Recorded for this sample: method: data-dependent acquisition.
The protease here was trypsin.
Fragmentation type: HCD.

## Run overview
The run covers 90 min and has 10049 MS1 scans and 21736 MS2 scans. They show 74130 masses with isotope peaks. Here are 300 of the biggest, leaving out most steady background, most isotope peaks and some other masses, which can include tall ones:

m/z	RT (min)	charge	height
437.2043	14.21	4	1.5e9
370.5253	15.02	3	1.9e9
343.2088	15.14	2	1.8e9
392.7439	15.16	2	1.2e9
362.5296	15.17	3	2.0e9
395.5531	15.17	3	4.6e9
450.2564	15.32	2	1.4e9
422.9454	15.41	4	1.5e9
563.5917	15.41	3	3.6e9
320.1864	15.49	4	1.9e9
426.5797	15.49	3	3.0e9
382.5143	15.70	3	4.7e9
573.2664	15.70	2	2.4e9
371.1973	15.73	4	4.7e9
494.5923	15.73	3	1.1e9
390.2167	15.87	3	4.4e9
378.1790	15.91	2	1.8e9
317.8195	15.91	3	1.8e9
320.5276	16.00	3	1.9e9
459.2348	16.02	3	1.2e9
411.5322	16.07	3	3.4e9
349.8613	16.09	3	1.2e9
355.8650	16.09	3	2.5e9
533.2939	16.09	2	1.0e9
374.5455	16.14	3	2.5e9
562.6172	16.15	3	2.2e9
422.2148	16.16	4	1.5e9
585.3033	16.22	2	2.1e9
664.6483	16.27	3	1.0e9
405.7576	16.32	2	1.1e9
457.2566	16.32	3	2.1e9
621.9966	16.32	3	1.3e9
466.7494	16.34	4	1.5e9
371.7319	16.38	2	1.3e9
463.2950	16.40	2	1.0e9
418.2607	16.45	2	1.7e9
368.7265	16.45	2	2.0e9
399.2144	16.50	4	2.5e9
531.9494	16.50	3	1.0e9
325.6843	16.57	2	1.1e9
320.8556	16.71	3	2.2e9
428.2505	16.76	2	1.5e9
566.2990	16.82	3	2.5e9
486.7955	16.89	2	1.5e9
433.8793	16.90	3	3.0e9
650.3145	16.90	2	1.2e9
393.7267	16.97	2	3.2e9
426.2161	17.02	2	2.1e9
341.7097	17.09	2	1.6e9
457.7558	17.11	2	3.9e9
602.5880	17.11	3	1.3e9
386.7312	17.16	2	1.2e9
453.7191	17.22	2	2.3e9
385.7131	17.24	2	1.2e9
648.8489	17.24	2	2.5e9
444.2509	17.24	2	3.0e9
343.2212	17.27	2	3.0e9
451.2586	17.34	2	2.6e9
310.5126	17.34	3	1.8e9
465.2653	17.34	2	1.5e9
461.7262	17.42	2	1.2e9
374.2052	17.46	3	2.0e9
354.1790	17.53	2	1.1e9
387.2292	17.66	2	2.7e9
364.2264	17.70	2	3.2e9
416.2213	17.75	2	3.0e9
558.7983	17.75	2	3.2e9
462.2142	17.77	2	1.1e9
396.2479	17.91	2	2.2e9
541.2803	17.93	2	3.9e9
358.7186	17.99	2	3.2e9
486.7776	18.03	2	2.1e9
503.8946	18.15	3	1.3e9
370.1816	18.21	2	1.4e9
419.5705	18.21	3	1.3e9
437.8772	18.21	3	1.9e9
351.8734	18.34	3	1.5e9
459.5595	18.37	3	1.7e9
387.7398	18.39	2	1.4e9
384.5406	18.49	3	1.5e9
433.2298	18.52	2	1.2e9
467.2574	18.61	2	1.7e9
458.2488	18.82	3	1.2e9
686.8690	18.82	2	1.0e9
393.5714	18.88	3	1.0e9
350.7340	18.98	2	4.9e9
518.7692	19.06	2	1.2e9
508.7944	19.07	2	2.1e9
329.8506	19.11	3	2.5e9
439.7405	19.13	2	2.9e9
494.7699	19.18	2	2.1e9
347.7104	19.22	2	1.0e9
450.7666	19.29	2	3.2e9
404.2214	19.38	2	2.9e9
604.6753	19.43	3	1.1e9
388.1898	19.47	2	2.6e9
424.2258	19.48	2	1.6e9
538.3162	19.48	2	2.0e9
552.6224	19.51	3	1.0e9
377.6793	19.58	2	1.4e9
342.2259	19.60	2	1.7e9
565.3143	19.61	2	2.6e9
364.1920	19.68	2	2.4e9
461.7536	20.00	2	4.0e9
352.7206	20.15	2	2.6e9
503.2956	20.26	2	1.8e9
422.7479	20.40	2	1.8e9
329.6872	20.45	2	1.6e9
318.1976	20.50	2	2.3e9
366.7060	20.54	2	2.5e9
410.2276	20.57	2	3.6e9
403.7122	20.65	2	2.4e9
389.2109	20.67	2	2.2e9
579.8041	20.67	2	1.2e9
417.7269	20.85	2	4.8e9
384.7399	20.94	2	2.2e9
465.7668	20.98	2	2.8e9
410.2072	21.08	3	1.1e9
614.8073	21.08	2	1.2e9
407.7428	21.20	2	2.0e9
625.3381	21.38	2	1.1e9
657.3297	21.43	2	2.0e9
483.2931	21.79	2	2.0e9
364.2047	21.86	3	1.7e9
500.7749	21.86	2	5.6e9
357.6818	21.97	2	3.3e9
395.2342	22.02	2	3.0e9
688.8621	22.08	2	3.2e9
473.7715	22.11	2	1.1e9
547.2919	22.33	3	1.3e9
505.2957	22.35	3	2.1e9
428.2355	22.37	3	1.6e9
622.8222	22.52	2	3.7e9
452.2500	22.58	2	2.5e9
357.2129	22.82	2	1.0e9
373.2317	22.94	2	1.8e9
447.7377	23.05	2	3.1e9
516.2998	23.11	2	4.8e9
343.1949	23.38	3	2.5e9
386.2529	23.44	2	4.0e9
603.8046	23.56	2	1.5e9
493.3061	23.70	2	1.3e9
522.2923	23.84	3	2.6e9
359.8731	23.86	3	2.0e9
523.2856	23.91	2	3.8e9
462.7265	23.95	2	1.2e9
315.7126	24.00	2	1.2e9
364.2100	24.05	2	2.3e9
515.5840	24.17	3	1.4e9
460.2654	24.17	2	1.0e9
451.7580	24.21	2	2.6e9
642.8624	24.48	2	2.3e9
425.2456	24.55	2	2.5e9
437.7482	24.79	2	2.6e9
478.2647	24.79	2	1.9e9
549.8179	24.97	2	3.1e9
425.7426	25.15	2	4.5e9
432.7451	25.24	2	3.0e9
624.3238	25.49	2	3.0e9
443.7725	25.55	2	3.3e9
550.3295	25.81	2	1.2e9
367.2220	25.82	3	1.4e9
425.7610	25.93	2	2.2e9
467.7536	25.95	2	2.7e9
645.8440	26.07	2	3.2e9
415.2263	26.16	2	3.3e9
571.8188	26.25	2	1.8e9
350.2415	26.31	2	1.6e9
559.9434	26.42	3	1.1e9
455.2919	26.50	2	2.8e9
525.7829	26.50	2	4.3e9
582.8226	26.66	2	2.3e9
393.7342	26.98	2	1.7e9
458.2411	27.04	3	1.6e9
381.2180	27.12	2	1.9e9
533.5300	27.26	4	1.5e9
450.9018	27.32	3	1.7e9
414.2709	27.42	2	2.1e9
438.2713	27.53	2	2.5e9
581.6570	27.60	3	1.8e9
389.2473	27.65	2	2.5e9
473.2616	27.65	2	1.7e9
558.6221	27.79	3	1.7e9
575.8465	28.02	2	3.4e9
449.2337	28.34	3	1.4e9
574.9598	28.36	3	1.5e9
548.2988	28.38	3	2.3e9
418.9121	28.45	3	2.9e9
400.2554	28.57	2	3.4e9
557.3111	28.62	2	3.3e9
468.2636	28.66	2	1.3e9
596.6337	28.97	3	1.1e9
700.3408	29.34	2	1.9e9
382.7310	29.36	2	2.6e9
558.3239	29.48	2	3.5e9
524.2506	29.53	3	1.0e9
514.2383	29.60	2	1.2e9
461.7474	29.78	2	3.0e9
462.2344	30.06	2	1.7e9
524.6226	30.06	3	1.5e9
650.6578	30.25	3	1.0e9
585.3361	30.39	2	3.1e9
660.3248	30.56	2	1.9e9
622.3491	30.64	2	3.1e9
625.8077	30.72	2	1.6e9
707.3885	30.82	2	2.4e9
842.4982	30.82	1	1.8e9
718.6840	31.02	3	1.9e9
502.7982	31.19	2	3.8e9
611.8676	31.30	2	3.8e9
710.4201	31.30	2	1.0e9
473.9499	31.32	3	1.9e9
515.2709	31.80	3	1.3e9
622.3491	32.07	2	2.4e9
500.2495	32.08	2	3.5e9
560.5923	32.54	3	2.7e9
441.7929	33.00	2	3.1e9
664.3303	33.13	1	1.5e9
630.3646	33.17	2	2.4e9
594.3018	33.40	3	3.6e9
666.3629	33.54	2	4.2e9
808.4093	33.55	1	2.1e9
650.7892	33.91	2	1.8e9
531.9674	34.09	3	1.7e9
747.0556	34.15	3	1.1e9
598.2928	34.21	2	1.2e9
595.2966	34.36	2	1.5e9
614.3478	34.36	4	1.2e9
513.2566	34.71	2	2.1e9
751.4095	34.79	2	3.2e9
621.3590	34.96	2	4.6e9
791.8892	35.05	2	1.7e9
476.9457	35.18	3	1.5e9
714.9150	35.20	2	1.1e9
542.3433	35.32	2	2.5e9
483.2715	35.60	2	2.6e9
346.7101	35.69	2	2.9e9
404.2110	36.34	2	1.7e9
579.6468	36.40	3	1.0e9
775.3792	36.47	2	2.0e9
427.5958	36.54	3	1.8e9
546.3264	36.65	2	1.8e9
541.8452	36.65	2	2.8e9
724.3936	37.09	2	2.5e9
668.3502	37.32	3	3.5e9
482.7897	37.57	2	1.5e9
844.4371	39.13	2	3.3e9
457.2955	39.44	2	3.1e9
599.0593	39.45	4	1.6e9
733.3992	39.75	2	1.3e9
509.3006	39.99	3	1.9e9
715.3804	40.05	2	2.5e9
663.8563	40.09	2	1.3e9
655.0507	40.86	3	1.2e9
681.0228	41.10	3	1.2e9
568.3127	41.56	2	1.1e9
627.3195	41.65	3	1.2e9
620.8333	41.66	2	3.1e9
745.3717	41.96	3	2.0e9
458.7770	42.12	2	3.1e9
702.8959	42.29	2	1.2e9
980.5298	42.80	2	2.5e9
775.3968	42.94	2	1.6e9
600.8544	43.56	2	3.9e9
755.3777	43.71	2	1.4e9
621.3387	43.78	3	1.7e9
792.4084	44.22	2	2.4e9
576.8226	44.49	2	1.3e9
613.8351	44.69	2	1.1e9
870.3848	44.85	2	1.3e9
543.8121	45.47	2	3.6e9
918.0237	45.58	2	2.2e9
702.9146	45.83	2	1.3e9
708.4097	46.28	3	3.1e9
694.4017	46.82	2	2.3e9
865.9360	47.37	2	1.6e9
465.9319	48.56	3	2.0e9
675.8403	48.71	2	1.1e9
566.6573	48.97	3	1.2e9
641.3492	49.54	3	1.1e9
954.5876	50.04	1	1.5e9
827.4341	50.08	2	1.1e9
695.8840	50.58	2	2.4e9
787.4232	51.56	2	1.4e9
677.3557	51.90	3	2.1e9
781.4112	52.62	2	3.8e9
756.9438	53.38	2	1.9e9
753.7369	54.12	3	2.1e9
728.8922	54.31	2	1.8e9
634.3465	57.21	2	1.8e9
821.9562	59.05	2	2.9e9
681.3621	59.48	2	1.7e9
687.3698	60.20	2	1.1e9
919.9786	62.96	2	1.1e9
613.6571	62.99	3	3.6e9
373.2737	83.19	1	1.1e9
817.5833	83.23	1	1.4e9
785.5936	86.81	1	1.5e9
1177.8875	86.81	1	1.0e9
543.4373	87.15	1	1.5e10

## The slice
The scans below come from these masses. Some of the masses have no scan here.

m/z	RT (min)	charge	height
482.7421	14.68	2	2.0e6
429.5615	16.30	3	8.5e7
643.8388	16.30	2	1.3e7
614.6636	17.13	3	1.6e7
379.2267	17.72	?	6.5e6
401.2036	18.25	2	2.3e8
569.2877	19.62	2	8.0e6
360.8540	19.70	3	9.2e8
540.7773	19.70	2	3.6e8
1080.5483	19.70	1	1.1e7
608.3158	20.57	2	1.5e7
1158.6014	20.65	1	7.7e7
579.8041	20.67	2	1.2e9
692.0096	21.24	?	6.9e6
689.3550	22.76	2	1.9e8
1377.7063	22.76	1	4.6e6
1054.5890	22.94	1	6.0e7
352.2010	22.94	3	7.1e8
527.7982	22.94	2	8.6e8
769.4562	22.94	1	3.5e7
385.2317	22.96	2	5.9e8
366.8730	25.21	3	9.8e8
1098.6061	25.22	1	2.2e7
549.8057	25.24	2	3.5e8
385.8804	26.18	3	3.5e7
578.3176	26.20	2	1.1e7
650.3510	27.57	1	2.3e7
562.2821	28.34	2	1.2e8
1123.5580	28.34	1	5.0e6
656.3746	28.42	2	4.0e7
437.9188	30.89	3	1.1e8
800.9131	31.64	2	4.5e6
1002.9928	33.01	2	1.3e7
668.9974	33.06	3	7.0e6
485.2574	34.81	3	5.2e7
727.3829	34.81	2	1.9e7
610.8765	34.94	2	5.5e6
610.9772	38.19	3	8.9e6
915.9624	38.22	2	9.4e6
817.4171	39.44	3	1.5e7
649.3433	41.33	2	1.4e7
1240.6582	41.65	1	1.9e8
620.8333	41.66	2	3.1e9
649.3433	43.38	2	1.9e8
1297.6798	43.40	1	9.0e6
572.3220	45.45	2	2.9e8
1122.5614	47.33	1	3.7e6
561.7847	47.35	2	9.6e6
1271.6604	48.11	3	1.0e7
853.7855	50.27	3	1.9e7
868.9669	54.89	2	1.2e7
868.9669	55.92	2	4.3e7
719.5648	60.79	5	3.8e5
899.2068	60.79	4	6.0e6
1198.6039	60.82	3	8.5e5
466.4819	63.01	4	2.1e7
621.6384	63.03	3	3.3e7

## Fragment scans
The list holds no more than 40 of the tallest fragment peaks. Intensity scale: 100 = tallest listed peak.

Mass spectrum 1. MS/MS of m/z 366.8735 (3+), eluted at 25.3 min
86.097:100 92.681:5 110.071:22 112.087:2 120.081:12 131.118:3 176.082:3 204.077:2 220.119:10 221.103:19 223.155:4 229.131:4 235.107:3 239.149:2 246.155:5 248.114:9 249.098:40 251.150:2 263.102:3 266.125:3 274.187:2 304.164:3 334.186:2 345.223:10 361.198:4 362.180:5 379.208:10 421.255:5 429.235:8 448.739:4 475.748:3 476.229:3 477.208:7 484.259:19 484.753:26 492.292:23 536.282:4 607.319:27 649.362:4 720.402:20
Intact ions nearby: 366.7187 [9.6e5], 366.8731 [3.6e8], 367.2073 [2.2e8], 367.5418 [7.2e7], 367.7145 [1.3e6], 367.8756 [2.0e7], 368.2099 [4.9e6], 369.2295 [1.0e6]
Peptide call: LQHIDFVRA - 0.99
Peak labels:
mz,ion
86.10,immonium L/I
110.07,immonium H
112.09,immonium R-NH3
120.08,immonium F
223.16,int HI-CO
229.13,y2-NH3
235.11,int DF-CO
246.16,y2
251.15,int HI
263.10,int DF
266.13,int QH
304.16,b5^2
345.22,y3
361.20,p-NH3^3
362.18,b3-NH3
379.21,b3
429.24,y7^2
484.26,y8-H2O^2
484.75,y8-NH3^2
492.29,b4
607.32,b5
720.40,y6

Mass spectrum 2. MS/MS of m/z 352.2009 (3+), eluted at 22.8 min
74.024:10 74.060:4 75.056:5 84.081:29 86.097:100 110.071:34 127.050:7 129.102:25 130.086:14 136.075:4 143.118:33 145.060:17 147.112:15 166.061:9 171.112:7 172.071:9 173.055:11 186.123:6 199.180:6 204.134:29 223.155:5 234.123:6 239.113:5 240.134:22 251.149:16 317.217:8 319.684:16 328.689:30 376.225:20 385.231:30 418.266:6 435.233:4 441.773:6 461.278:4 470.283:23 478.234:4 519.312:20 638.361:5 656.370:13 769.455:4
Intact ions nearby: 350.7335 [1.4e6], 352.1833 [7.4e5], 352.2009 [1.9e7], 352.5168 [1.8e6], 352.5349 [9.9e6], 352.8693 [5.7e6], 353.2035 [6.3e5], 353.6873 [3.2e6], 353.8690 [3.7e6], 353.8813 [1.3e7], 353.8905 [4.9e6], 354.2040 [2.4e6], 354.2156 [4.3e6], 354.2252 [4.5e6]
Peptide call: N[+0.9840]GIIHTTIGK - 0.99
Peak labels:
mz,ion
74.06,y1^2
84.08,immonium K-NH3
86.10,immonium L/I
110.07,immonium H
129.10,y1-H2O
130.09,y1-NH3
143.12,int GI-CO
145.06,a2
147.11,y1
171.11,int GI
173.06,b2
186.12,y2-H2O
204.13,y2
223.16,int IH-CO
239.11,int HT
251.15,int IH
317.22,y3
319.68,y6-H2O^2
328.69,y6^2
376.23,y7-H2O^2
385.23,y7^2
418.27,y4
441.77,y8^2
461.28,y9-H2O^2
470.28,y9^2
519.31,y5
638.36,y6-H2O
656.37,y6
769.46,y7

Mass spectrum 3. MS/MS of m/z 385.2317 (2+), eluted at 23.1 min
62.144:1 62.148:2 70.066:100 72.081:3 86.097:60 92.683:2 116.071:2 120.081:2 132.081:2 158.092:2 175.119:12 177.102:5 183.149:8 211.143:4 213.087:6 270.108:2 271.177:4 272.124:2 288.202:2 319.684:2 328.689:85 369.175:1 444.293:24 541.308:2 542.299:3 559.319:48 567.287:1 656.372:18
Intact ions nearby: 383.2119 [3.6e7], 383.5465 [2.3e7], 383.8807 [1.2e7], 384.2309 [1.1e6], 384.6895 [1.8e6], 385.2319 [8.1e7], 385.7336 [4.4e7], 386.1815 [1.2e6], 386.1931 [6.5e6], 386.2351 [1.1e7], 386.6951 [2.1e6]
Peptide call: LPN[+0.9840]GVLR - 0.99
Peak labels:
mz,ion
70.07,immonium P
72.08,immonium V
86.10,immonium L/I
158.09,y1-NH3
175.12,y1
183.15,a2
211.14,b2
213.09,int PN[+0.9840]
270.11,int PN[+0.9840]G
271.18,y2-NH3
272.12,int N[+0.9840]GV
288.20,y2
328.69,y6^2
369.18,int PN[+0.9840]GV
444.29,y4
559.32,y5
656.37,y6

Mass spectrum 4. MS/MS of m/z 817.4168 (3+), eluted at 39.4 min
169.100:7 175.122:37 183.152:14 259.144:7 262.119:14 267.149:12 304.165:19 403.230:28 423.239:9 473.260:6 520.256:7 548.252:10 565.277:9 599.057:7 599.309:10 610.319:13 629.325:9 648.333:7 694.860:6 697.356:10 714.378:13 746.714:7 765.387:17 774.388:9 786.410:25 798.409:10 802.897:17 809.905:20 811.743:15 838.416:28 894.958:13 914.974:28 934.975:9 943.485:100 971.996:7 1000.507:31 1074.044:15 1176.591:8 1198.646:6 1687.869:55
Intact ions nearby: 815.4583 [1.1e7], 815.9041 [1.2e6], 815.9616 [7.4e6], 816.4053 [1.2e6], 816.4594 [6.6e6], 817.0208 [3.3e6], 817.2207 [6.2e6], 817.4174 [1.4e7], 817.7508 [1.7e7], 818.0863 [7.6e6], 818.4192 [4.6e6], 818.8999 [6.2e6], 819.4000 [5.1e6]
Peptide call: VGFFNPIASEK[+57.0215]EEGTRLDLDR - 0.25; VGFFNPIASEKE[+57.0215]EGTRLDLDR - 0.20; VGFFNPIASEKEE[+57.0215]GTRLDLDR - 0.20; VGFFNPIASEKEEGTRLD[+57.0215]LDR - 0.05
Peak labels (top candidate):
mz,ion
262.12,int FN
304.17,b3
403.23,y3
473.26,y8^2
548.25,b5-NH3
565.28,b5
694.86,y11^2
765.39,y19^3
802.90,y13^2
811.74,p-NH3^3
838.42,y14^2
894.96,y15^2
934.98,y16-NH3^2
943.49,y16^2
1000.51,y17^2
1074.04,y18^2

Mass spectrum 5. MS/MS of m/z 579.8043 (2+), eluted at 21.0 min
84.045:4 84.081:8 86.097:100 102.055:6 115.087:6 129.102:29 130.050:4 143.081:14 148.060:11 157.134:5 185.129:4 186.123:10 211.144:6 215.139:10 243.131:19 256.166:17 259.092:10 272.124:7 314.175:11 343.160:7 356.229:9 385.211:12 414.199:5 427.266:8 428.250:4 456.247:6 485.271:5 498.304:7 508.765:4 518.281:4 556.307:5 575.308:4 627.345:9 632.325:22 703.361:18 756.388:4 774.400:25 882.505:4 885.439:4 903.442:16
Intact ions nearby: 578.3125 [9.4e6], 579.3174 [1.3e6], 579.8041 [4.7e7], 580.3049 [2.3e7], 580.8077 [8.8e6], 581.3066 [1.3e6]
Peptide call: AAIEAAGGKIEE - 0.99
Peak labels:
mz,ion
84.05,immonium E-H2O
84.08,immonium K-NH3
86.10,immonium L/I
102.06,immonium E
115.09,a2
130.05,y1-H2O
143.08,b2
148.06,y1
157.13,int AI-CO
185.13,int AI
186.12,int GK
256.17,b3
259.09,y2-H2O
272.12,int EAA
356.23,int GGKI
385.21,b4
428.25,a5
456.25,b5
508.77,y10^2
518.28,y4
575.31,y5
632.33,y6
703.36,y7
756.39,y8-H2O
774.40,y8
882.51,b10
885.44,y9-H2O
903.44,y9

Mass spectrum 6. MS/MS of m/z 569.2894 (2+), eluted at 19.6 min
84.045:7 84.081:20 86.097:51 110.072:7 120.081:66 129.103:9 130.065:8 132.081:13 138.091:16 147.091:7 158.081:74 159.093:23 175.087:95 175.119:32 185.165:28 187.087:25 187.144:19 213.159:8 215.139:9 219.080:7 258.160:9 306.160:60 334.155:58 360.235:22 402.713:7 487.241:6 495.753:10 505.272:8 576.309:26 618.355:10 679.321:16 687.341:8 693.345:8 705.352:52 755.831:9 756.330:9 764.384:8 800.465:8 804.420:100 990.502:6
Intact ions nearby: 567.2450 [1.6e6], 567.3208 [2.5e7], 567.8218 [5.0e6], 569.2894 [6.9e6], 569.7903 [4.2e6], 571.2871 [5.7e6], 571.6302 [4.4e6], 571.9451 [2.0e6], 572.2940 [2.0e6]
Peptide call: FWVESEK[+57.0215]R - 0.75
Peak labels:
mz,ion
84.05,immonium E-H2O
120.08,immonium F
159.09,immonium W
175.12,y1
306.16,a2
334.16,b2
360.24,y2
402.71,y6^2
487.24,y7-NH3^2
495.75,y7^2
576.31,y4
687.34,y5-H2O
705.35,y5
804.42,y6
990.50,y7

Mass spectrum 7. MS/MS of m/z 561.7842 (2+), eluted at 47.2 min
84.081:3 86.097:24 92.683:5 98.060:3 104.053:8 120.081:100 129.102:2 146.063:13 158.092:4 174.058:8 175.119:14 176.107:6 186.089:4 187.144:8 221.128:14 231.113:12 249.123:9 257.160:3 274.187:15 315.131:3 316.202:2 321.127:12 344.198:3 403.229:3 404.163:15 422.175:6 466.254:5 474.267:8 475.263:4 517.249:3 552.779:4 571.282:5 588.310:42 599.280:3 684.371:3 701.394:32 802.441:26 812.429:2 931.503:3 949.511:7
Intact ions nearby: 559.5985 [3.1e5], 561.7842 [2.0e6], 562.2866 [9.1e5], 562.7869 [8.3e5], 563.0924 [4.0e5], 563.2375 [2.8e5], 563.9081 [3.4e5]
Peptide call: [+42.0106]-MFTINAEVR - 0.99
Peak labels:
mz,ion
86.10,immonium L/I
104.05,immonium M
120.08,immonium F
146.06,a1
158.09,y1-NH3
174.06,b1
175.12,y1
186.09,int NA
221.13,int FT-CO
231.11,int FT-H2O
249.12,int FT
257.16,y2-NH3
274.19,y2
315.13,int NAE
321.13,b2
403.23,y3
404.16,b3-H2O
422.18,b3
466.25,y8-H2O^2
474.27,y4
475.26,y8^2
517.25,b4-H2O
552.78,p-H2O^2
571.28,y5-NH3
588.31,y5
684.37,y6-NH3
701.39,y6
802.44,y7
931.50,y8-H2O
949.51,y8

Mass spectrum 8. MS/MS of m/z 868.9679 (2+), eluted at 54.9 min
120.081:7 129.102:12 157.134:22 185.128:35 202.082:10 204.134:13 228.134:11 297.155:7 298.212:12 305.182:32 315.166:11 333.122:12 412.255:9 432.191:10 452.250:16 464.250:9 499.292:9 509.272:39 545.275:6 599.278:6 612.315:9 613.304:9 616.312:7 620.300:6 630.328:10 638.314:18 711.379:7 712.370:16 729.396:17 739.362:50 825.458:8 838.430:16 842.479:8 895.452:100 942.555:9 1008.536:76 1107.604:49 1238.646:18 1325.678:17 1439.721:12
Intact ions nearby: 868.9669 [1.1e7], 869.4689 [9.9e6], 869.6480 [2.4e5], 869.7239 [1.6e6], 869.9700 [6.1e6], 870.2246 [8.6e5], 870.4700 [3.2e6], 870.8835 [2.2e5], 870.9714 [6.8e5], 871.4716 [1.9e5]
Peptide call: unknown

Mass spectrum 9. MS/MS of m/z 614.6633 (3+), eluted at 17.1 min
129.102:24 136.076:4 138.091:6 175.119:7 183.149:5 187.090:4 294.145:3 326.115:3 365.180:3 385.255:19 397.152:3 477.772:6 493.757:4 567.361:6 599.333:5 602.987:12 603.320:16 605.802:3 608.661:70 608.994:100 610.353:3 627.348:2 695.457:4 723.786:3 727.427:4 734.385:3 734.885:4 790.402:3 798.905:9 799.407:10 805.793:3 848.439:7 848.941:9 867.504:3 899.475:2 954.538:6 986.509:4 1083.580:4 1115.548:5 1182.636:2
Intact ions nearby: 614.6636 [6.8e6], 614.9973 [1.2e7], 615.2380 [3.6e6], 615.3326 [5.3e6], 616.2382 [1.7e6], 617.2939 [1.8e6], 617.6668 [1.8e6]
Peptide call: unidentified

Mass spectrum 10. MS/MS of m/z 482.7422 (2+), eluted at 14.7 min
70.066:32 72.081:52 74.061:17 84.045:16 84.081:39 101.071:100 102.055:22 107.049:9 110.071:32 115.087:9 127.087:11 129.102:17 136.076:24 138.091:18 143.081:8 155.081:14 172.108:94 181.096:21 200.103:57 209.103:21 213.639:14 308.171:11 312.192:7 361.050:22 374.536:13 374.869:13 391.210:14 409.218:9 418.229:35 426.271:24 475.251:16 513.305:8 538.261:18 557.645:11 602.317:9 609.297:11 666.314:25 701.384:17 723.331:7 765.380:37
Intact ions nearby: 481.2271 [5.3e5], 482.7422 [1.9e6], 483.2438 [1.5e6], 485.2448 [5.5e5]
Peptide call: [+57.0215]-AAVTM[+15.9949]PSSK - 0.35
Peak labels:
mz,ion
70.07,immonium P
72.08,immonium V
74.06,immonium T
84.08,immonium K-NH3
101.07,a1
129.10,y1-H2O
172.11,a2
200.10,b2
418.23,y4
602.32,y6-CH4SO
666.31,y6
701.38,y7-CH4SO
765.38,y7

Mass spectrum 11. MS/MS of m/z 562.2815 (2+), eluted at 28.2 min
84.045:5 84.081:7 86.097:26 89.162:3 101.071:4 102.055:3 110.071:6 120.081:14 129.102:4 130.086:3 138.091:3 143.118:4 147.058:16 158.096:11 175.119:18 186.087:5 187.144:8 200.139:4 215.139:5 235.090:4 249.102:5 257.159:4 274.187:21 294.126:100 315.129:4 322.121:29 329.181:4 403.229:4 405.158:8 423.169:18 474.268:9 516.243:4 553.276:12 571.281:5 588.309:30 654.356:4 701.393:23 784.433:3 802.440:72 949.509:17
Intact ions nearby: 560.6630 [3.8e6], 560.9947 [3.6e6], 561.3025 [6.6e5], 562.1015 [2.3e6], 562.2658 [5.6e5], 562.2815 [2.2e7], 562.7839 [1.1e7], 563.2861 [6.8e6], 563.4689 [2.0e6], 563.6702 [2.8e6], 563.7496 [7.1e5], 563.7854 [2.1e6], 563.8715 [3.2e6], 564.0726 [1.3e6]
Relative to scan 7, this peptide measures about 0.99 Da heavier. Recurring here: that scan's y1, y2, y3, y4, y5, y6, y7 and y8. Moved by the same mass: scan 7's b2 to 322.12, b3 to 423.17.
Peptide call: [+43.0058]-MFTINAEVR - 0.85
Peak labels:
mz,ion
84.05,immonium E-H2O
86.10,immonium L/I
102.06,immonium E
120.08,immonium F
147.06,a1
175.12,y1
186.09,int NA
187.14,int TI-CO
215.14,int TI
257.16,y2-NH3
274.19,y2
294.13,a2
315.13,int NAE
322.12,b2
329.18,int TIN
403.23,y3
405.16,b3-H2O
423.17,b3
474.27,y4
553.28,p-H2O^2
571.28,y5-NH3
588.31,y5
701.39,y6
784.43,y7-H2O
802.44,y7
949.51,y8

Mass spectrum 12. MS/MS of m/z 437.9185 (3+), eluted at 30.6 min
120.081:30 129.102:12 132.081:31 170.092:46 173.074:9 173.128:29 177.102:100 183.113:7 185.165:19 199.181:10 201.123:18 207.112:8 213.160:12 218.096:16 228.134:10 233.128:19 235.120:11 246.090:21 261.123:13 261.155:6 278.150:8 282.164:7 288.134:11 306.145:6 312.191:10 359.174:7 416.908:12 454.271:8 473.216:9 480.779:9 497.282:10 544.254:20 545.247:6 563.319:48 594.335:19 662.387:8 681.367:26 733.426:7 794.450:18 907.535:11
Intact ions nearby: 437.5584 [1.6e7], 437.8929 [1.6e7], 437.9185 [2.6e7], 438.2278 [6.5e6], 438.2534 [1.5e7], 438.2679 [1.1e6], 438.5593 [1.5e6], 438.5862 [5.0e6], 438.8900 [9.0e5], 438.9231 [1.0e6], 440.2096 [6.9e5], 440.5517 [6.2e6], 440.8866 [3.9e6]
Peptide call: [+57.0215]-FTVLISPHVNK - 0.70
Peak labels:
mz,ion
120.08,immonium F
129.10,y1-H2O
177.10,a1
261.16,y2
278.15,a2
288.13,b2-H2O
306.15,b2
454.27,y8^2
497.28,y4
594.34,y5
681.37,y6
794.45,y7
907.54,y8

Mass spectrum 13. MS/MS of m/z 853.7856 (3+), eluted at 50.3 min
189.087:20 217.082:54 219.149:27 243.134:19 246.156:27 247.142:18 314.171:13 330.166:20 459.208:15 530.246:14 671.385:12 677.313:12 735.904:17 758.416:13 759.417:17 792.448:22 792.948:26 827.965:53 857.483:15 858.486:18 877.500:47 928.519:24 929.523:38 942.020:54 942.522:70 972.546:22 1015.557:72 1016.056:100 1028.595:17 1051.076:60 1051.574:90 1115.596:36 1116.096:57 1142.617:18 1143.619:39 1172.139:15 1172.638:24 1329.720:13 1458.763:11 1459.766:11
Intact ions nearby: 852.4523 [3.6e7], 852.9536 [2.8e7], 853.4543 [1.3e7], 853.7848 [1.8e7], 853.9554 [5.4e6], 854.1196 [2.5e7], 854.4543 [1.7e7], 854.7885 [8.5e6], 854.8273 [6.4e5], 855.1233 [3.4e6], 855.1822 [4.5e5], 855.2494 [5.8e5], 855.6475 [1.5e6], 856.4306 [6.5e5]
Peptide call: SELEAFEVALENVRPTVEVK[+57.0215]SR - 0.40; SELEAFEVALENVRPTVE[+57.0215]VKSR - 0.30
Peak labels (top candidate):
mz,ion
189.09,a2
217.08,b2
243.13,int EL
314.17,int LEA
330.17,b3
459.21,b4
530.25,b5
671.39,y11^2
677.31,b6
735.90,y12^2
792.45,y13^2
792.95,y13^2 isotope
827.97,y14^2
857.48,y7-H2O
877.50,y15^2
942.02,y16^2
942.52,y16^2 isotope
972.55,y8
1015.56,y17^2
1016.06,y17^2 isotope
1051.08,y18^2
1051.57,y18^2 isotope
1115.60,y19^2
1116.10,y19^2 isotope
1172.14,y20^2
1172.64,y20^2 isotope

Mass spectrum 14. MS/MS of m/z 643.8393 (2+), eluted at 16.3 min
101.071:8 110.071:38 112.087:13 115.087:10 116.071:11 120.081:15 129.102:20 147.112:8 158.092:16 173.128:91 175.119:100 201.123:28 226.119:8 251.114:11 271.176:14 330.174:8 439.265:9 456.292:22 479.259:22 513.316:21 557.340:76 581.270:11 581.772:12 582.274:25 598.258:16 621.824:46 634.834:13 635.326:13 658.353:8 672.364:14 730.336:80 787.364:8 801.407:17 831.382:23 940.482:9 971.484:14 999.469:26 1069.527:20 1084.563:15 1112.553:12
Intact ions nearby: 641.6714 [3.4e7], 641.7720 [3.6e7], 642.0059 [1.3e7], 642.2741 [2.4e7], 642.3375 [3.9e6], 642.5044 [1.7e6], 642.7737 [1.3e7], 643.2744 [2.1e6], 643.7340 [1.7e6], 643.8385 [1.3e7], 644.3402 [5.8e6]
Peptide call: TVEREDTPAIR - 0.99
Peak labels:
mz,ion
112.09,immonium R-NH3
158.09,y1-NH3
173.13,a2
175.12,y1
201.12,b2
271.18,y2-NH3
439.27,y4-NH3
456.29,y4
479.26,y8^2
557.34,y5
634.83,p-H2O^2
635.33,p-NH3^2
672.36,y6
730.34,b6
801.41,y7
831.38,b7
940.48,y8-NH3
971.48,a9
999.47,b9
1069.53,y9-NH3
1084.56,a10
1112.55,b10

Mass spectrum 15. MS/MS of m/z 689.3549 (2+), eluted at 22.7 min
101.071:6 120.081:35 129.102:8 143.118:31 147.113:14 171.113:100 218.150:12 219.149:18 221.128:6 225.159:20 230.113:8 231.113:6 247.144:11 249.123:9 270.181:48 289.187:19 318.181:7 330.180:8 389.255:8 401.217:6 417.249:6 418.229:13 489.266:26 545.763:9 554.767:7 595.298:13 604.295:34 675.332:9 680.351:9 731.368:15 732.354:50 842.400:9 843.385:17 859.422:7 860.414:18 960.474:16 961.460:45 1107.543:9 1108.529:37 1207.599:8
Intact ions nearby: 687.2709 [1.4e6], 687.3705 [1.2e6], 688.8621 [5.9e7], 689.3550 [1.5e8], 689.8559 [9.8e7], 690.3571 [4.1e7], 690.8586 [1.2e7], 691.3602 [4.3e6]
Peptide call: VAVFTQGAN[+0.9840]AEAAK - 0.99
Peak labels:
mz,ion
101.07,immonium Q
120.08,immonium F
129.10,y1-H2O
143.12,a2
147.11,y1
171.11,b2
218.15,y2
219.15,int VF-CO
221.13,int FT-CO
230.11,int TQ
231.11,int FT-H2O
247.14,int VF
249.12,int FT
270.18,b3
289.19,y3
318.18,int AVF
389.26,a4
417.25,b4
418.23,y4
489.27,y5
545.76,y11-H2O^2
554.77,y11^2
595.30,y12-H2O^2
604.30,y6
675.33,y7
680.35,p-H2O^2
732.35,y8
842.40,y9-H2O
843.39,y9-NH3
860.41,y9
960.47,b10
961.46,y10
1108.53,y11
1207.60,y12

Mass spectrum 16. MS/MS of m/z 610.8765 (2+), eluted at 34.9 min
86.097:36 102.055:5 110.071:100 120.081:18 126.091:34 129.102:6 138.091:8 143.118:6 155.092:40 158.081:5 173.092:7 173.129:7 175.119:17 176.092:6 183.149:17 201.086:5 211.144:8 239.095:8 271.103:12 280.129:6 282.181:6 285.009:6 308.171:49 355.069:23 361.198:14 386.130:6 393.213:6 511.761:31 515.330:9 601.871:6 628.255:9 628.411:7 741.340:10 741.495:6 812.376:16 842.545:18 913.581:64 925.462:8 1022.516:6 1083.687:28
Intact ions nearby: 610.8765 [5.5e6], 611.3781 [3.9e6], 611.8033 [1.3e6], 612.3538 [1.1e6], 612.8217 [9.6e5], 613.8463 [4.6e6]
Peptide call: HK[+42.0106]ATLLGLGLR - 0.90
Peak labels:
mz,ion
86.10,immonium L/I
110.07,immonium H
126.09,immonium K(ac)-NH3
143.12,immonium K(ac)
173.09,int AT
175.12,y1
308.17,b2
361.20,b3-H2O
515.33,y5
601.87,p-H2O^2
628.41,y6
741.50,y7
842.55,y8
913.58,y9
1083.69,y10

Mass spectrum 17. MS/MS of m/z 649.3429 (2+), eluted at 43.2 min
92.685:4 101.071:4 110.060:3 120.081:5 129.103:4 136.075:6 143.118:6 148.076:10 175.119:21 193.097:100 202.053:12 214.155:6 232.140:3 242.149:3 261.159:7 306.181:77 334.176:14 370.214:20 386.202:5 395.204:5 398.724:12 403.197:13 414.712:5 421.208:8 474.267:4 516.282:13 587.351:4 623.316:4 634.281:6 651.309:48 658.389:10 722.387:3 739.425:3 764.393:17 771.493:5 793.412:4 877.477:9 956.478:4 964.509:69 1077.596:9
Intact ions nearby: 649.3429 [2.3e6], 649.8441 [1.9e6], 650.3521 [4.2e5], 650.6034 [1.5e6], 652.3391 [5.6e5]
Peptide call: [+57.0215]-YLSLLPYTDR - 0.85
Peak labels:
mz,ion
136.08,immonium Y
175.12,y1
193.10,a1
306.18,a2
334.18,b2
403.20,b3-H2O
421.21,b3
516.28,b4-H2O
634.28,y5-NH3
651.31,y5
764.39,y6
877.48,y7
964.51,y8
1077.60,y9

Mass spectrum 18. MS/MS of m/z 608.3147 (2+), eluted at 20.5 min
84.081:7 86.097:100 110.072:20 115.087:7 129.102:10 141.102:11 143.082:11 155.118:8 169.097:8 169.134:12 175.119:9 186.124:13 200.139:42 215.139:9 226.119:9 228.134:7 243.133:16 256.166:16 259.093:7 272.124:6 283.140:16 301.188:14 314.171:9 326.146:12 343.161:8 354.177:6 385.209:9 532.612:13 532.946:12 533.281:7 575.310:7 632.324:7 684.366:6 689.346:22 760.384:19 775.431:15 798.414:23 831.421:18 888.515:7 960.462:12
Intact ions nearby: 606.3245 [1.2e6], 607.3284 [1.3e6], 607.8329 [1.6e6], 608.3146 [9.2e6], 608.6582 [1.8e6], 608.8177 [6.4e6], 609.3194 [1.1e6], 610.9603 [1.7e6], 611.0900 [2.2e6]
Relative to scan 5, this peptide measures about 57.02 Da heavier. Recurring here: scan 5's b2, b3 and b4. Moved by the same mass: scan 5's y5 to 632.32, y6 to 689.35, y7 to 760.38, y8 to 831.42, y9 to 960.46.
Peptide call: AAIEAAGGK[+57.0215]IEE - 0.70
Peak labels:
mz,ion
86.10,immonium L/I
115.09,a2
143.08,b2
215.14,int IE-CO
243.13,int IE
256.17,b3
259.09,y2-H2O
272.12,int EAA
314.17,int AIE
385.21,b4
632.32,y5
689.35,y6
760.38,y7
831.42,y8
960.46,y9

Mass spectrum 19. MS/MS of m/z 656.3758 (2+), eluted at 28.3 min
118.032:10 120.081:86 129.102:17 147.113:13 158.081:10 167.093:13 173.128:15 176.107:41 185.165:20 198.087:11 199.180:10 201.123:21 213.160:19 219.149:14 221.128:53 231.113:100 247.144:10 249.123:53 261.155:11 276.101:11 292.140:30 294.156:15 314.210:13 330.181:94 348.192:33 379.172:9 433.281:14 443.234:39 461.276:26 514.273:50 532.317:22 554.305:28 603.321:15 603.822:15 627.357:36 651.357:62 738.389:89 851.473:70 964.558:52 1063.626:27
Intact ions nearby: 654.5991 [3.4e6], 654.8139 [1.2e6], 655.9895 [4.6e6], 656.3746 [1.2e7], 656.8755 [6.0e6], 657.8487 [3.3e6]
Peptide call: FTVLISPH[+57.0215]VNK - 0.75
Peak labels:
mz,ion
120.08,immonium F
129.10,y1-H2O
147.11,y1
173.13,int TV-CO
185.17,int VL-CO
201.12,int TV
213.16,int VL
221.13,a2
231.11,b2-H2O
249.12,b2
261.16,y2
292.14,int PH[+57.0215]
294.16,int H[+57.0215]V
314.21,int TVL
330.18,b3-H2O
348.19,b3
379.17,int SPH[+57.0215]
433.28,a4
461.28,b4
532.32,y9^2
554.31,y4
651.36,y5
738.39,y6
851.47,y7
964.56,y8
1063.63,y9

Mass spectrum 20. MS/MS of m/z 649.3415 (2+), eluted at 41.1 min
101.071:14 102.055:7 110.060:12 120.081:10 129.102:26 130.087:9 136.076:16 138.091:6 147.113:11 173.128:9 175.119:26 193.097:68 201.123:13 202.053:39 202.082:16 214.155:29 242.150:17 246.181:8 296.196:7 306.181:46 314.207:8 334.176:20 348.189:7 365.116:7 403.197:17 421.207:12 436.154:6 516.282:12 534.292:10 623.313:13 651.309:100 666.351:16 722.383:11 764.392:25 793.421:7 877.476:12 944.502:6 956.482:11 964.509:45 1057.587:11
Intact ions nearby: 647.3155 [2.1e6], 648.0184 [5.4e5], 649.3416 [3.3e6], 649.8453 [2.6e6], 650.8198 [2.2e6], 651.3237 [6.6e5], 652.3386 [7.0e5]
Same precursor as scan 17, but 2 min earlier. The peaks in common include that scan's b2, b3, y1, y5, y6, y7 and y8.
Peptide call: [+57.0215]-YLSLLPYTDR - 0.70
Peak labels:
mz,ion
136.08,immonium Y
173.13,int LS-CO
175.12,y1
193.10,a1
201.12,int LS
296.20,int LSL-H2O
306.18,a2
314.21,int LSL
334.18,b2
403.20,b3-H2O
421.21,b3
516.28,b4-H2O
534.29,b4
651.31,y5
764.39,y6
877.48,y7
964.51,y8

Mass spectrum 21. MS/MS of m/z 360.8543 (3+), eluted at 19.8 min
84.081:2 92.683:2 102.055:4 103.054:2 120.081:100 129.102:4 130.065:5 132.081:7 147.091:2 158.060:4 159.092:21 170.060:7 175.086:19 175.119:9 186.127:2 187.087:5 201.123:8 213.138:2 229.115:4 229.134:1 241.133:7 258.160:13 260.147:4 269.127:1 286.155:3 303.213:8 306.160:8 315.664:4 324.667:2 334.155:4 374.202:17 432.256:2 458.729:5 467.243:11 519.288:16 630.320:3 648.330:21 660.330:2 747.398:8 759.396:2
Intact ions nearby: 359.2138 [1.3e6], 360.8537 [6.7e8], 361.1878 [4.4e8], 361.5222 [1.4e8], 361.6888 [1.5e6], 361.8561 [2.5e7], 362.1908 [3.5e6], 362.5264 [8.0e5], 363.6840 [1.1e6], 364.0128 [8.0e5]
Peptide call: FWVESEKR - 0.99
Peak labels:
mz,ion
84.08,immonium K-NH3
102.06,immonium E
120.08,immonium F
159.09,immonium W
175.12,y1
258.16,int WV-CO
260.15,y4^2
286.16,int WV
303.21,y2
306.16,a2
315.66,y5-H2O^2
324.67,y5^2
334.16,b2
374.20,y6^2
432.26,y3
458.73,y7-NH3^2
467.24,y7^2
519.29,y4
630.32,y5-H2O
648.33,y5
747.40,y6

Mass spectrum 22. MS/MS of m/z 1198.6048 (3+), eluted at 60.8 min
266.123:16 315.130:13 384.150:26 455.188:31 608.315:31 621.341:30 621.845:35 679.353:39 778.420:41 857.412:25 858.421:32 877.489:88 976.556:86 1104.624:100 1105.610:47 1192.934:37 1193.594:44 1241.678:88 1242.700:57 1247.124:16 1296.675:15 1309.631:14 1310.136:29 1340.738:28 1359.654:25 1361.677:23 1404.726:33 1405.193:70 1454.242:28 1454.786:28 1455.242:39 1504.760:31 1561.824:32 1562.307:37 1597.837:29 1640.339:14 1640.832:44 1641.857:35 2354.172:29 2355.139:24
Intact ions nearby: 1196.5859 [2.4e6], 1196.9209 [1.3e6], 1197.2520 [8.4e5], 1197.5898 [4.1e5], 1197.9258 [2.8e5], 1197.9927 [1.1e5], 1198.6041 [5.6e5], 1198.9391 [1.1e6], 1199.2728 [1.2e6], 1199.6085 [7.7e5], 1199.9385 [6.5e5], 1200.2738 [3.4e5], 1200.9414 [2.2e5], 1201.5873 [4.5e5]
Peptide call: DAQSALTVSETTFGRDFNEALVHQVVVAYAAGAR - 0.90
Peak labels:
mz,ion
266.12,int HQ
315.13,b3
384.15,b4-H2O
455.19,b5-H2O
608.32,y6
621.34,y12^2
621.85,y12^2 isotope
679.35,y7
778.42,y8
877.49,y9
976.56,y10
1104.62,y11
1192.93,p-NH3^3
1241.68,y12
1296.68,y24^2
1309.63,b24^2
1310.14,b24^2 isotope
1340.74,y13
1454.24,y27^2
1504.76,y28^2
1640.34,y31^2
1640.83,y31^2 isotope

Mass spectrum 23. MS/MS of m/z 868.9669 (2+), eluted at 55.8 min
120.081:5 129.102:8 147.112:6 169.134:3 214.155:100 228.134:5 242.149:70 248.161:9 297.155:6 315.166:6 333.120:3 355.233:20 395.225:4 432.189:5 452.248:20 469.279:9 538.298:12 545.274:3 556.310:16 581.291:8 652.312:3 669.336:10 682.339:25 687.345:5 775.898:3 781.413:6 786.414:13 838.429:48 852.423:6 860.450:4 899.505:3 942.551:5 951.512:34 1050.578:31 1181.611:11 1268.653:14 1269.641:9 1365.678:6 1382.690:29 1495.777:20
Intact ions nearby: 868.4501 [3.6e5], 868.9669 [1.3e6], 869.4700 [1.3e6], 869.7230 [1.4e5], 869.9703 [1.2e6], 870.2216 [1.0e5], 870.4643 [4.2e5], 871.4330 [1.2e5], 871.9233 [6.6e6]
Peptide call: [+57.0215]-ALLNSMVIGVTEGFTK - 0.70
Peak labels:
mz,ion
120.08,immonium F
129.10,y1-H2O
147.11,y1
214.16,a2
228.13,int LN
242.15,b2
248.16,y2
297.16,int LNS-H2O
315.17,int LNS
333.12,int NSM
355.23,b3
395.23,y3
432.19,int NSMV
452.25,y4
469.28,b4
538.30,b5-H2O
556.31,b5
581.29,y5
669.34,b6-H2O
682.34,y6
687.35,b6
781.41,y7
786.41,b7
838.43,y8
860.45,p-NH3^2
899.51,b8
951.51,y9
1050.58,y10
1181.61,y11
1268.65,y12
1365.68,y13-NH3
1382.69,y13
1495.78,y14

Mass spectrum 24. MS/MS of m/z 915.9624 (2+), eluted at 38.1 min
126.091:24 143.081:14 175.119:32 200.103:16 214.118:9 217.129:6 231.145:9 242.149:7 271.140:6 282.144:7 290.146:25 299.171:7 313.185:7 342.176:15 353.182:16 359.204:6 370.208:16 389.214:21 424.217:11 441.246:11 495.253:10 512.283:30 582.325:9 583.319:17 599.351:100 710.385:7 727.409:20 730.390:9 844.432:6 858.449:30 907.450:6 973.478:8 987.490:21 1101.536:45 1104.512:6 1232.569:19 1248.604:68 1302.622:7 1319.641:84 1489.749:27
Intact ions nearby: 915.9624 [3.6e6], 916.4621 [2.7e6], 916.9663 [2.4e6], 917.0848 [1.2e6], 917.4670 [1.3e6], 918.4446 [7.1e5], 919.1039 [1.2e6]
Peptide call: AAAQK[+42.0106]AFNEMQPIVDR - 0.90
Peak labels:
mz,ion
126.09,immonium K(ac)-NH3
143.08,b2
175.12,y1
200.10,int AQ
214.12,b3
242.15,int K[+42.0106]A
271.14,int AAQ
290.15,y2
299.17,int QK[+42.0106]
342.18,b4
370.21,int AQK[+42.0106]
389.21,y3
441.25,int AAQK[+42.0106]
495.25,b5-NH3
512.28,b5
582.33,y5-NH3
583.32,b6
599.35,y5
710.39,y6-NH3
727.41,y6
730.39,b7
844.43,b8
858.45,y7
907.45,p-NH3^2
973.48,b9
987.49,y8
1101.54,y9
1104.51,b10
1232.57,b11
1248.60,y10
1302.62,y11-NH3
1319.64,y11
1489.75,y12

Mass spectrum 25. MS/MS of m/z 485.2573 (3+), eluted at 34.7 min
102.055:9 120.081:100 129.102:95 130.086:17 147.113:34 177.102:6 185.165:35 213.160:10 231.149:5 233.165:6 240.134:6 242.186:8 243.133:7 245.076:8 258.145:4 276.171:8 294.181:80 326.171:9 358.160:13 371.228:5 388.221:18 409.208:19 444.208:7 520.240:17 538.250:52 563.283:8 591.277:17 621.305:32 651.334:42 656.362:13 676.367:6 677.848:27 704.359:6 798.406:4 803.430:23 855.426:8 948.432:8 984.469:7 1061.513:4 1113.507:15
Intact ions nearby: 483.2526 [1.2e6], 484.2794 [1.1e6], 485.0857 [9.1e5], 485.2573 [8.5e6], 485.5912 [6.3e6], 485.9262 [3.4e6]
Peptide call: VLKEEGFIEDFK - 0.99
Peak labels:
mz,ion
102.06,immonium E
120.08,immonium F
129.10,y1-H2O
130.09,y1-NH3
147.11,y1
185.17,a2
213.16,b2
240.13,int KE-H2O
242.19,int LK
243.13,int IE
245.08,int ED
258.15,int KE
276.17,y2-H2O
294.18,y2
326.17,y5^2
358.16,int IED
371.23,int LKE
409.21,y3
444.21,int KEEG
520.24,y4-H2O
538.25,y4
621.31,y10^2
651.33,y5
656.36,b6
677.85,y11^2
798.41,y6
803.43,b7
855.43,y7
984.47,y8
1113.51,y9

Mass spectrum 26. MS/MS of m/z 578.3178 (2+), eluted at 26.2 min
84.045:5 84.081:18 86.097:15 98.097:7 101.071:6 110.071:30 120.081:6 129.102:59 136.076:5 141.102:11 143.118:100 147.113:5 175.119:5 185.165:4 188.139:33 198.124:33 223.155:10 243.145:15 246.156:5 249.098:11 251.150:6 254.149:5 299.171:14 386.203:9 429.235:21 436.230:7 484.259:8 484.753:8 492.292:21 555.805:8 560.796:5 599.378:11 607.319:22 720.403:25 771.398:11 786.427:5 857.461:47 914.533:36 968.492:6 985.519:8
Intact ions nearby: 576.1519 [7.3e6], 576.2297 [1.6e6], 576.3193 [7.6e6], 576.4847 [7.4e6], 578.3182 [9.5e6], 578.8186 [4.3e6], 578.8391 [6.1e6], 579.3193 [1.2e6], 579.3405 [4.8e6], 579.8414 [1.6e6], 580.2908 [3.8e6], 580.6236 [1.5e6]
Against scan 1, this peptide measures about 57.02 Da heavier. Recurring here: scan 1's y2, y6 and y7^2. Moved by the same mass: scan 1's b3 to 436.23.
Peptide call: [+57.0215]-LQHIDFVRA - 0.85
Peak labels:
mz,ion
84.05,immonium Q-NH3
86.10,immonium L/I
101.07,immonium Q
110.07,immonium H
120.08,immonium F
143.12,a1
223.16,int HI-CO
246.16,y2
251.15,int HI
299.17,b2
429.24,y7^2
436.23,b3
484.26,y8-H2O^2
484.75,y8-NH3^2
492.29,y4
607.32,y5
720.40,y6
857.46,y7
968.49,y8-NH3
985.52,y8

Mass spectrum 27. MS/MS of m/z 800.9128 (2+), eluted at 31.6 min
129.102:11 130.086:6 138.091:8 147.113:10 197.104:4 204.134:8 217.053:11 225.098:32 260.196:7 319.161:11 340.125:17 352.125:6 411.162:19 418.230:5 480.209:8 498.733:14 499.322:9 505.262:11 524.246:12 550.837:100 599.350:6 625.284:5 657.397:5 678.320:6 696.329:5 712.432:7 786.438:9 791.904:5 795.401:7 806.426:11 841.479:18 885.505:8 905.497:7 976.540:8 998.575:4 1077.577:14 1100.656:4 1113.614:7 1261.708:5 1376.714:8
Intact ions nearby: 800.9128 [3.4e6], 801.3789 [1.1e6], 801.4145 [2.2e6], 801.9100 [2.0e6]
Peptide call: SHDALTAVTSLSVD[+57.0215]K - 0.75
Peak labels:
mz,ion
129.10,y1-H2O
130.09,y1-NH3
147.11,y1
197.10,a2
225.10,b2
319.16,y2
340.13,b3
411.16,b4
418.23,y3
505.26,y4
524.25,b5
678.32,b7-H2O
696.33,b7
791.90,p-H2O^2
795.40,b8
806.43,y7
905.50,y8
976.54,y9
1077.58,y10
1261.71,y12
1376.71,y13

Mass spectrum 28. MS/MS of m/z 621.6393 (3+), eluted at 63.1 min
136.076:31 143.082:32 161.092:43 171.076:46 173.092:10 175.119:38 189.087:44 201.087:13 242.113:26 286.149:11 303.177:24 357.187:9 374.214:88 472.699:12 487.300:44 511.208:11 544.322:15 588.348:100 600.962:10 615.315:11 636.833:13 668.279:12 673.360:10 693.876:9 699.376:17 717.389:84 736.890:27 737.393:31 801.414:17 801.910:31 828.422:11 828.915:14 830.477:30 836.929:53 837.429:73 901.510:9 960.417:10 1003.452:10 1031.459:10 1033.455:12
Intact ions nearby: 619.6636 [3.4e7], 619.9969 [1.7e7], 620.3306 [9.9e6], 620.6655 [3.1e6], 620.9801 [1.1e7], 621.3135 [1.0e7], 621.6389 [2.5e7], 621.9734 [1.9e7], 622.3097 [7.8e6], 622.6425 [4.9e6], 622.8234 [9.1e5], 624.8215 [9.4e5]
Peptide call: STAESIVYSALETLAQR with an aluminium ion in place of three protons (+23.958 Da); the site is not settled - 0.90
Peak labels:
mz,ion
136.08,immonium Y
161.09,a2
171.08,b2-H2O
173.09,int TA
175.12,y1
189.09,b2
242.11,b3-H2O
286.15,y2-NH3
303.18,y2
357.19,y3-NH3
374.21,y3
487.30,y4
588.35,y5
699.38,y6-H2O
717.39,y6
828.92,y15-H2O^2
830.48,y7
901.51,y8

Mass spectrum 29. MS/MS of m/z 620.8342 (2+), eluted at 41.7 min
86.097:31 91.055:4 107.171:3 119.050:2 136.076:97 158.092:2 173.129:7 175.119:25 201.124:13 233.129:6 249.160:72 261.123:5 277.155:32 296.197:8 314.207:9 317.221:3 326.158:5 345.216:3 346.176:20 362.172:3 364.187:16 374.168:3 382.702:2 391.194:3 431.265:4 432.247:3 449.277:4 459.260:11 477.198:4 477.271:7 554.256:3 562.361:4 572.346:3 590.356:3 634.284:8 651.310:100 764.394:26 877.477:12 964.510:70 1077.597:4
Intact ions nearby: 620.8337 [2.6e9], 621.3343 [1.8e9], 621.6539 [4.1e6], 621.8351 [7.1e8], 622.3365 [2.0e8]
Relative to scan 17, the neutral mass is about 57.02 Da lighter. Shared peaks include scan 17's y1, y5, y6, y7, y8 and y9. Shifted by that mass: that scan's b2 to 277.16, b3 to 364.19.
Peptide call: YLSLLPYTDR - 0.99
Peak labels:
mz,ion
86.10,immonium L/I
136.08,immonium Y
158.09,y1-NH3
173.13,int LS-CO
175.12,y1
201.12,int LS
233.13,int PY-CO
249.16,a2
261.12,int PY
277.16,b2
296.20,int LSL-H2O
314.21,int LSL
326.16,y5^2
346.18,b3-H2O
362.17,int PYT
364.19,b3
374.17,y3-NH3
382.70,y6^2
391.19,y3
449.28,a4
459.26,b4-H2O
477.20,int PYTD
477.27,b4
554.26,y4
562.36,a5
572.35,b5-H2O
590.36,b5
634.28,y5-NH3
651.31,y5
764.39,y6
877.48,y7
964.51,y8
1077.60,y9

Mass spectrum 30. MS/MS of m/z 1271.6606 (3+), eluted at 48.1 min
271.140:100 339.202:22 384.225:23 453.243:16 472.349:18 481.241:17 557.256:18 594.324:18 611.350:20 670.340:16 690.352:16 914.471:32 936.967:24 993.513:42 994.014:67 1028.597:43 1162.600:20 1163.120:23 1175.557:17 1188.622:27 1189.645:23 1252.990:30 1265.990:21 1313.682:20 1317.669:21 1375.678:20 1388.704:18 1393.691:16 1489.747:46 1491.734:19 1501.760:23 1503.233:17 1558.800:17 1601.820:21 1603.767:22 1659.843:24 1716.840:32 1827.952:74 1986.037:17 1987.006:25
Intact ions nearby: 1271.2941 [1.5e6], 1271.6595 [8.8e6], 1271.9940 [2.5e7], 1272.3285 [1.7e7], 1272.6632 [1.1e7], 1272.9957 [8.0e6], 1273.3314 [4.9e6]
Peptide call: GNVINLSLGFSH[+57.0215]PVDHQLPAGITAEC[+57.0215]PTQTEIVLK - 0.15; GNVINLSLGFSHPVDH[+57.0215]QLPAGITAEC[+57.0215]PTQTEIVLK - 0.15; GNVINLSLGFSHPVD[+57.0215]HQLPAGITAEC[+57.0215]PTQTEIVLK - 0.05
Peak labels (top candidate):
mz,ion
271.14,b3
339.20,int QLP
384.23,b4
472.35,y4
481.24,b5-NH3
557.26,int PTQTE
594.32,b6-NH3
611.35,b6
670.34,int PTQTEI
690.35,int PVDHQL
914.47,y17^2
936.97,b17^2
993.51,b18^2
994.01,b18^2 isotope
1028.60,y9
1162.60,b22^2
1188.62,y10
1265.99,p-NH3^3
1317.67,y11
1388.70,y12
1489.75,y13
1501.76,y27^2
1601.82,y29^2
1659.84,y15
1827.95,y17
1986.04,b18

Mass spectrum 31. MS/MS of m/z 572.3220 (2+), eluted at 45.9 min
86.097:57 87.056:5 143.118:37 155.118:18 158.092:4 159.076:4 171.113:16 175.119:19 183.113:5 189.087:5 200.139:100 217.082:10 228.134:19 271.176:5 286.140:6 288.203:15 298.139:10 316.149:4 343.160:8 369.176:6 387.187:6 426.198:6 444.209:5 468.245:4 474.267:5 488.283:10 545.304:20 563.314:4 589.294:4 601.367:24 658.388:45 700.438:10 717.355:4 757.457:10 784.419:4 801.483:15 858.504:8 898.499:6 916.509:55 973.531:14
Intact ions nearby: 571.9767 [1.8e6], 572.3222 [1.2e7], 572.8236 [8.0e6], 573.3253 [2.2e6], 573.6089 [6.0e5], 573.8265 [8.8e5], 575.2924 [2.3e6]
Peptide call: GIDTVLAE[+57.0215]LR - 0.70
Peak labels:
mz,ion
86.10,immonium L/I
143.12,a2
158.09,y1-NH3
171.11,b2
175.12,y1
189.09,int DT-CO
217.08,int DT
271.18,y2-NH3
286.14,b3
288.20,y2
298.14,int DTV-H2O
316.15,int DTV
369.18,b4-H2O
387.19,b4
468.25,b5-H2O
474.27,y3
545.30,y4
563.31,p-H2O^2
658.39,y5
757.46,y6
858.50,y7
973.53,y8

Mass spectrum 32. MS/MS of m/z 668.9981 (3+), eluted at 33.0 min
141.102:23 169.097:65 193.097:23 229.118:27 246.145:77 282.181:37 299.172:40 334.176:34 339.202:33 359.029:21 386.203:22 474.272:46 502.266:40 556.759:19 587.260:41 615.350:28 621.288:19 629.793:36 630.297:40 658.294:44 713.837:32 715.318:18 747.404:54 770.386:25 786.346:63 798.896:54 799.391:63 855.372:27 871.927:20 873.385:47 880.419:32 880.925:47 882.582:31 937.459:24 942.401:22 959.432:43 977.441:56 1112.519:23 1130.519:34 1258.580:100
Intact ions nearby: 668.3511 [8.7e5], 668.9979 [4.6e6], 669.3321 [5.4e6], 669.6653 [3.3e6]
Peptide call: SFSHQAGASSK[+42.0106]QPALGYLN - 0.90
Peak labels:
mz,ion
141.10,int PA-CO
169.10,int PA
229.12,y2-NH3
246.15,y2
282.18,int PAL
299.17,int K[+42.0106]Q
334.18,int LGY
339.20,int PALG
386.20,int SK[+42.0106]Q
502.27,int PALGY
556.76,b11-H2O^2
587.26,b5
615.35,int PALGYL
621.29,b12-NH3^2
629.79,b12^2
630.30,a6
658.29,b6
713.84,b14^2
715.32,b7
747.40,y7
770.39,b15^2
786.35,b8
798.90,b16^2
799.39,b16^2 isotope
855.37,b9-H2O
873.39,b9
880.42,b17^2
880.93,b17^2 isotope
942.40,b10-H2O
1112.52,b11-H2O
1130.52,b11
1258.58,b12

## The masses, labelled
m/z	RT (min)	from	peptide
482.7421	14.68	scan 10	[+57.0215]-AAVTM[+15.9949]PSSK (only a guess)
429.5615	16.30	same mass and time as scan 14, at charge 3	TVEREDTPAIR
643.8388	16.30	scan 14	TVEREDTPAIR
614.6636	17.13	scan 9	unknown
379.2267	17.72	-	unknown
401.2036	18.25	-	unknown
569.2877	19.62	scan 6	FWVESEK[+57.0215]R (uncertain)
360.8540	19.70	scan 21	FWVESEKR
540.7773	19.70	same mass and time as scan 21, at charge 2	FWVESEKR
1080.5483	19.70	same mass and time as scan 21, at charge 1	FWVESEKR
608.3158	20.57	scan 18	AAIEAAGGK[+57.0215]IEE (uncertain)
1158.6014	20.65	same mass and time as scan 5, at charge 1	AAIEAAGGKIEE
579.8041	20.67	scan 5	AAIEAAGGKIEE
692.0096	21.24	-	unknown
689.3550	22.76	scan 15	VAVFTQGAN[+0.9840]AEAAK
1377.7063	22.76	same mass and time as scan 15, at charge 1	VAVFTQGAN[+0.9840]AEAAK
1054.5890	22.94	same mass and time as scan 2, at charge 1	N[+0.9840]GIIHTTIGK
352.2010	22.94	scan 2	N[+0.9840]GIIHTTIGK
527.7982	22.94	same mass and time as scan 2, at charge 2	N[+0.9840]GIIHTTIGK
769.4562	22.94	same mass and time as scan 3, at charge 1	LPN[+0.9840]GVLR
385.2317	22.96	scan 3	LPN[+0.9840]GVLR
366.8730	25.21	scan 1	LQHIDFVRA
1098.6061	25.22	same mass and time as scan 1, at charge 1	LQHIDFVRA
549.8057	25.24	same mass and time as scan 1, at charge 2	LQHIDFVRA
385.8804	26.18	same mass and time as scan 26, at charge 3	[+57.0215]-LQHIDFVRA
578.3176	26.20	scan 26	[+57.0215]-LQHIDFVRA
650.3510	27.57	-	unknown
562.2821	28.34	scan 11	[+43.0058]-MFTINAEVR
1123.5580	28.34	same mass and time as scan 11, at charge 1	[+43.0058]-MFTINAEVR
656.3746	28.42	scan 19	FTVLISPH[+57.0215]VNK (uncertain)
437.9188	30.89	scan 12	[+57.0215]-FTVLISPHVNK (uncertain)
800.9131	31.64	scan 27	SHDALTAVTSLSVD[+57.0215]K (uncertain)
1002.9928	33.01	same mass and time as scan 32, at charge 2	SFSHQAGASSK[+42.0106]QPALGYLN
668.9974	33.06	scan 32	SFSHQAGASSK[+42.0106]QPALGYLN
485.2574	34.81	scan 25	VLKEEGFIEDFK
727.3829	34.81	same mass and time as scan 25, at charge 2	VLKEEGFIEDFK
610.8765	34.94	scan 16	HK[+42.0106]ATLLGLGLR
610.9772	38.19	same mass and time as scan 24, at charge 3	AAAQK[+42.0106]AFNEMQPIVDR
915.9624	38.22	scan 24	AAAQK[+42.0106]AFNEMQPIVDR
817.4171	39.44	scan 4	VGFFNPIASEK[+57.0215]EEGTRLDLDR (only a guess)
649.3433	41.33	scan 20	[+57.0215]-YLSLLPYTDR (uncertain)
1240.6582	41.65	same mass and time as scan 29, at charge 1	YLSLLPYTDR
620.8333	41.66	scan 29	YLSLLPYTDR
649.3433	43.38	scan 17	[+57.0215]-YLSLLPYTDR
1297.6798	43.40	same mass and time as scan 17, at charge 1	[+57.0215]-YLSLLPYTDR
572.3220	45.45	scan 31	GIDTVLAE[+57.0215]LR (uncertain)
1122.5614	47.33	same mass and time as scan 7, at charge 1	[+42.0106]-MFTINAEVR
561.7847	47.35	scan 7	[+42.0106]-MFTINAEVR
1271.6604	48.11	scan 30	GNVINLSLGFSH[+57.0215]PVDHQLPAGITAEC[+57.0215]PTQTEIVLK (only a guess)
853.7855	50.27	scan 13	SELEAFEVALENVRPTVEVK[+57.0215]SR (only a guess)
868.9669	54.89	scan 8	unknown
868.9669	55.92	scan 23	[+57.0215]-ALLNSMVIGVTEGFTK (uncertain)
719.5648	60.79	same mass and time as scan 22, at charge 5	DAQSALTVSETTFGRDFNEALVHQVVVAYAAGAR
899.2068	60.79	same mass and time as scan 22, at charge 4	DAQSALTVSETTFGRDFNEALVHQVVVAYAAGAR
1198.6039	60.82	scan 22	DAQSALTVSETTFGRDFNEALVHQVVVAYAAGAR
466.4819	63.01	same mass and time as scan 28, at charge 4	STAESIVYSALETLAQR, carrying an aluminium ion in place of three protons (+23.958 Da) at an undetermined site
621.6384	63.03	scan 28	STAESIVYSALETLAQR with an aluminium ion in place of three protons (+23.958 Da); the site is not settled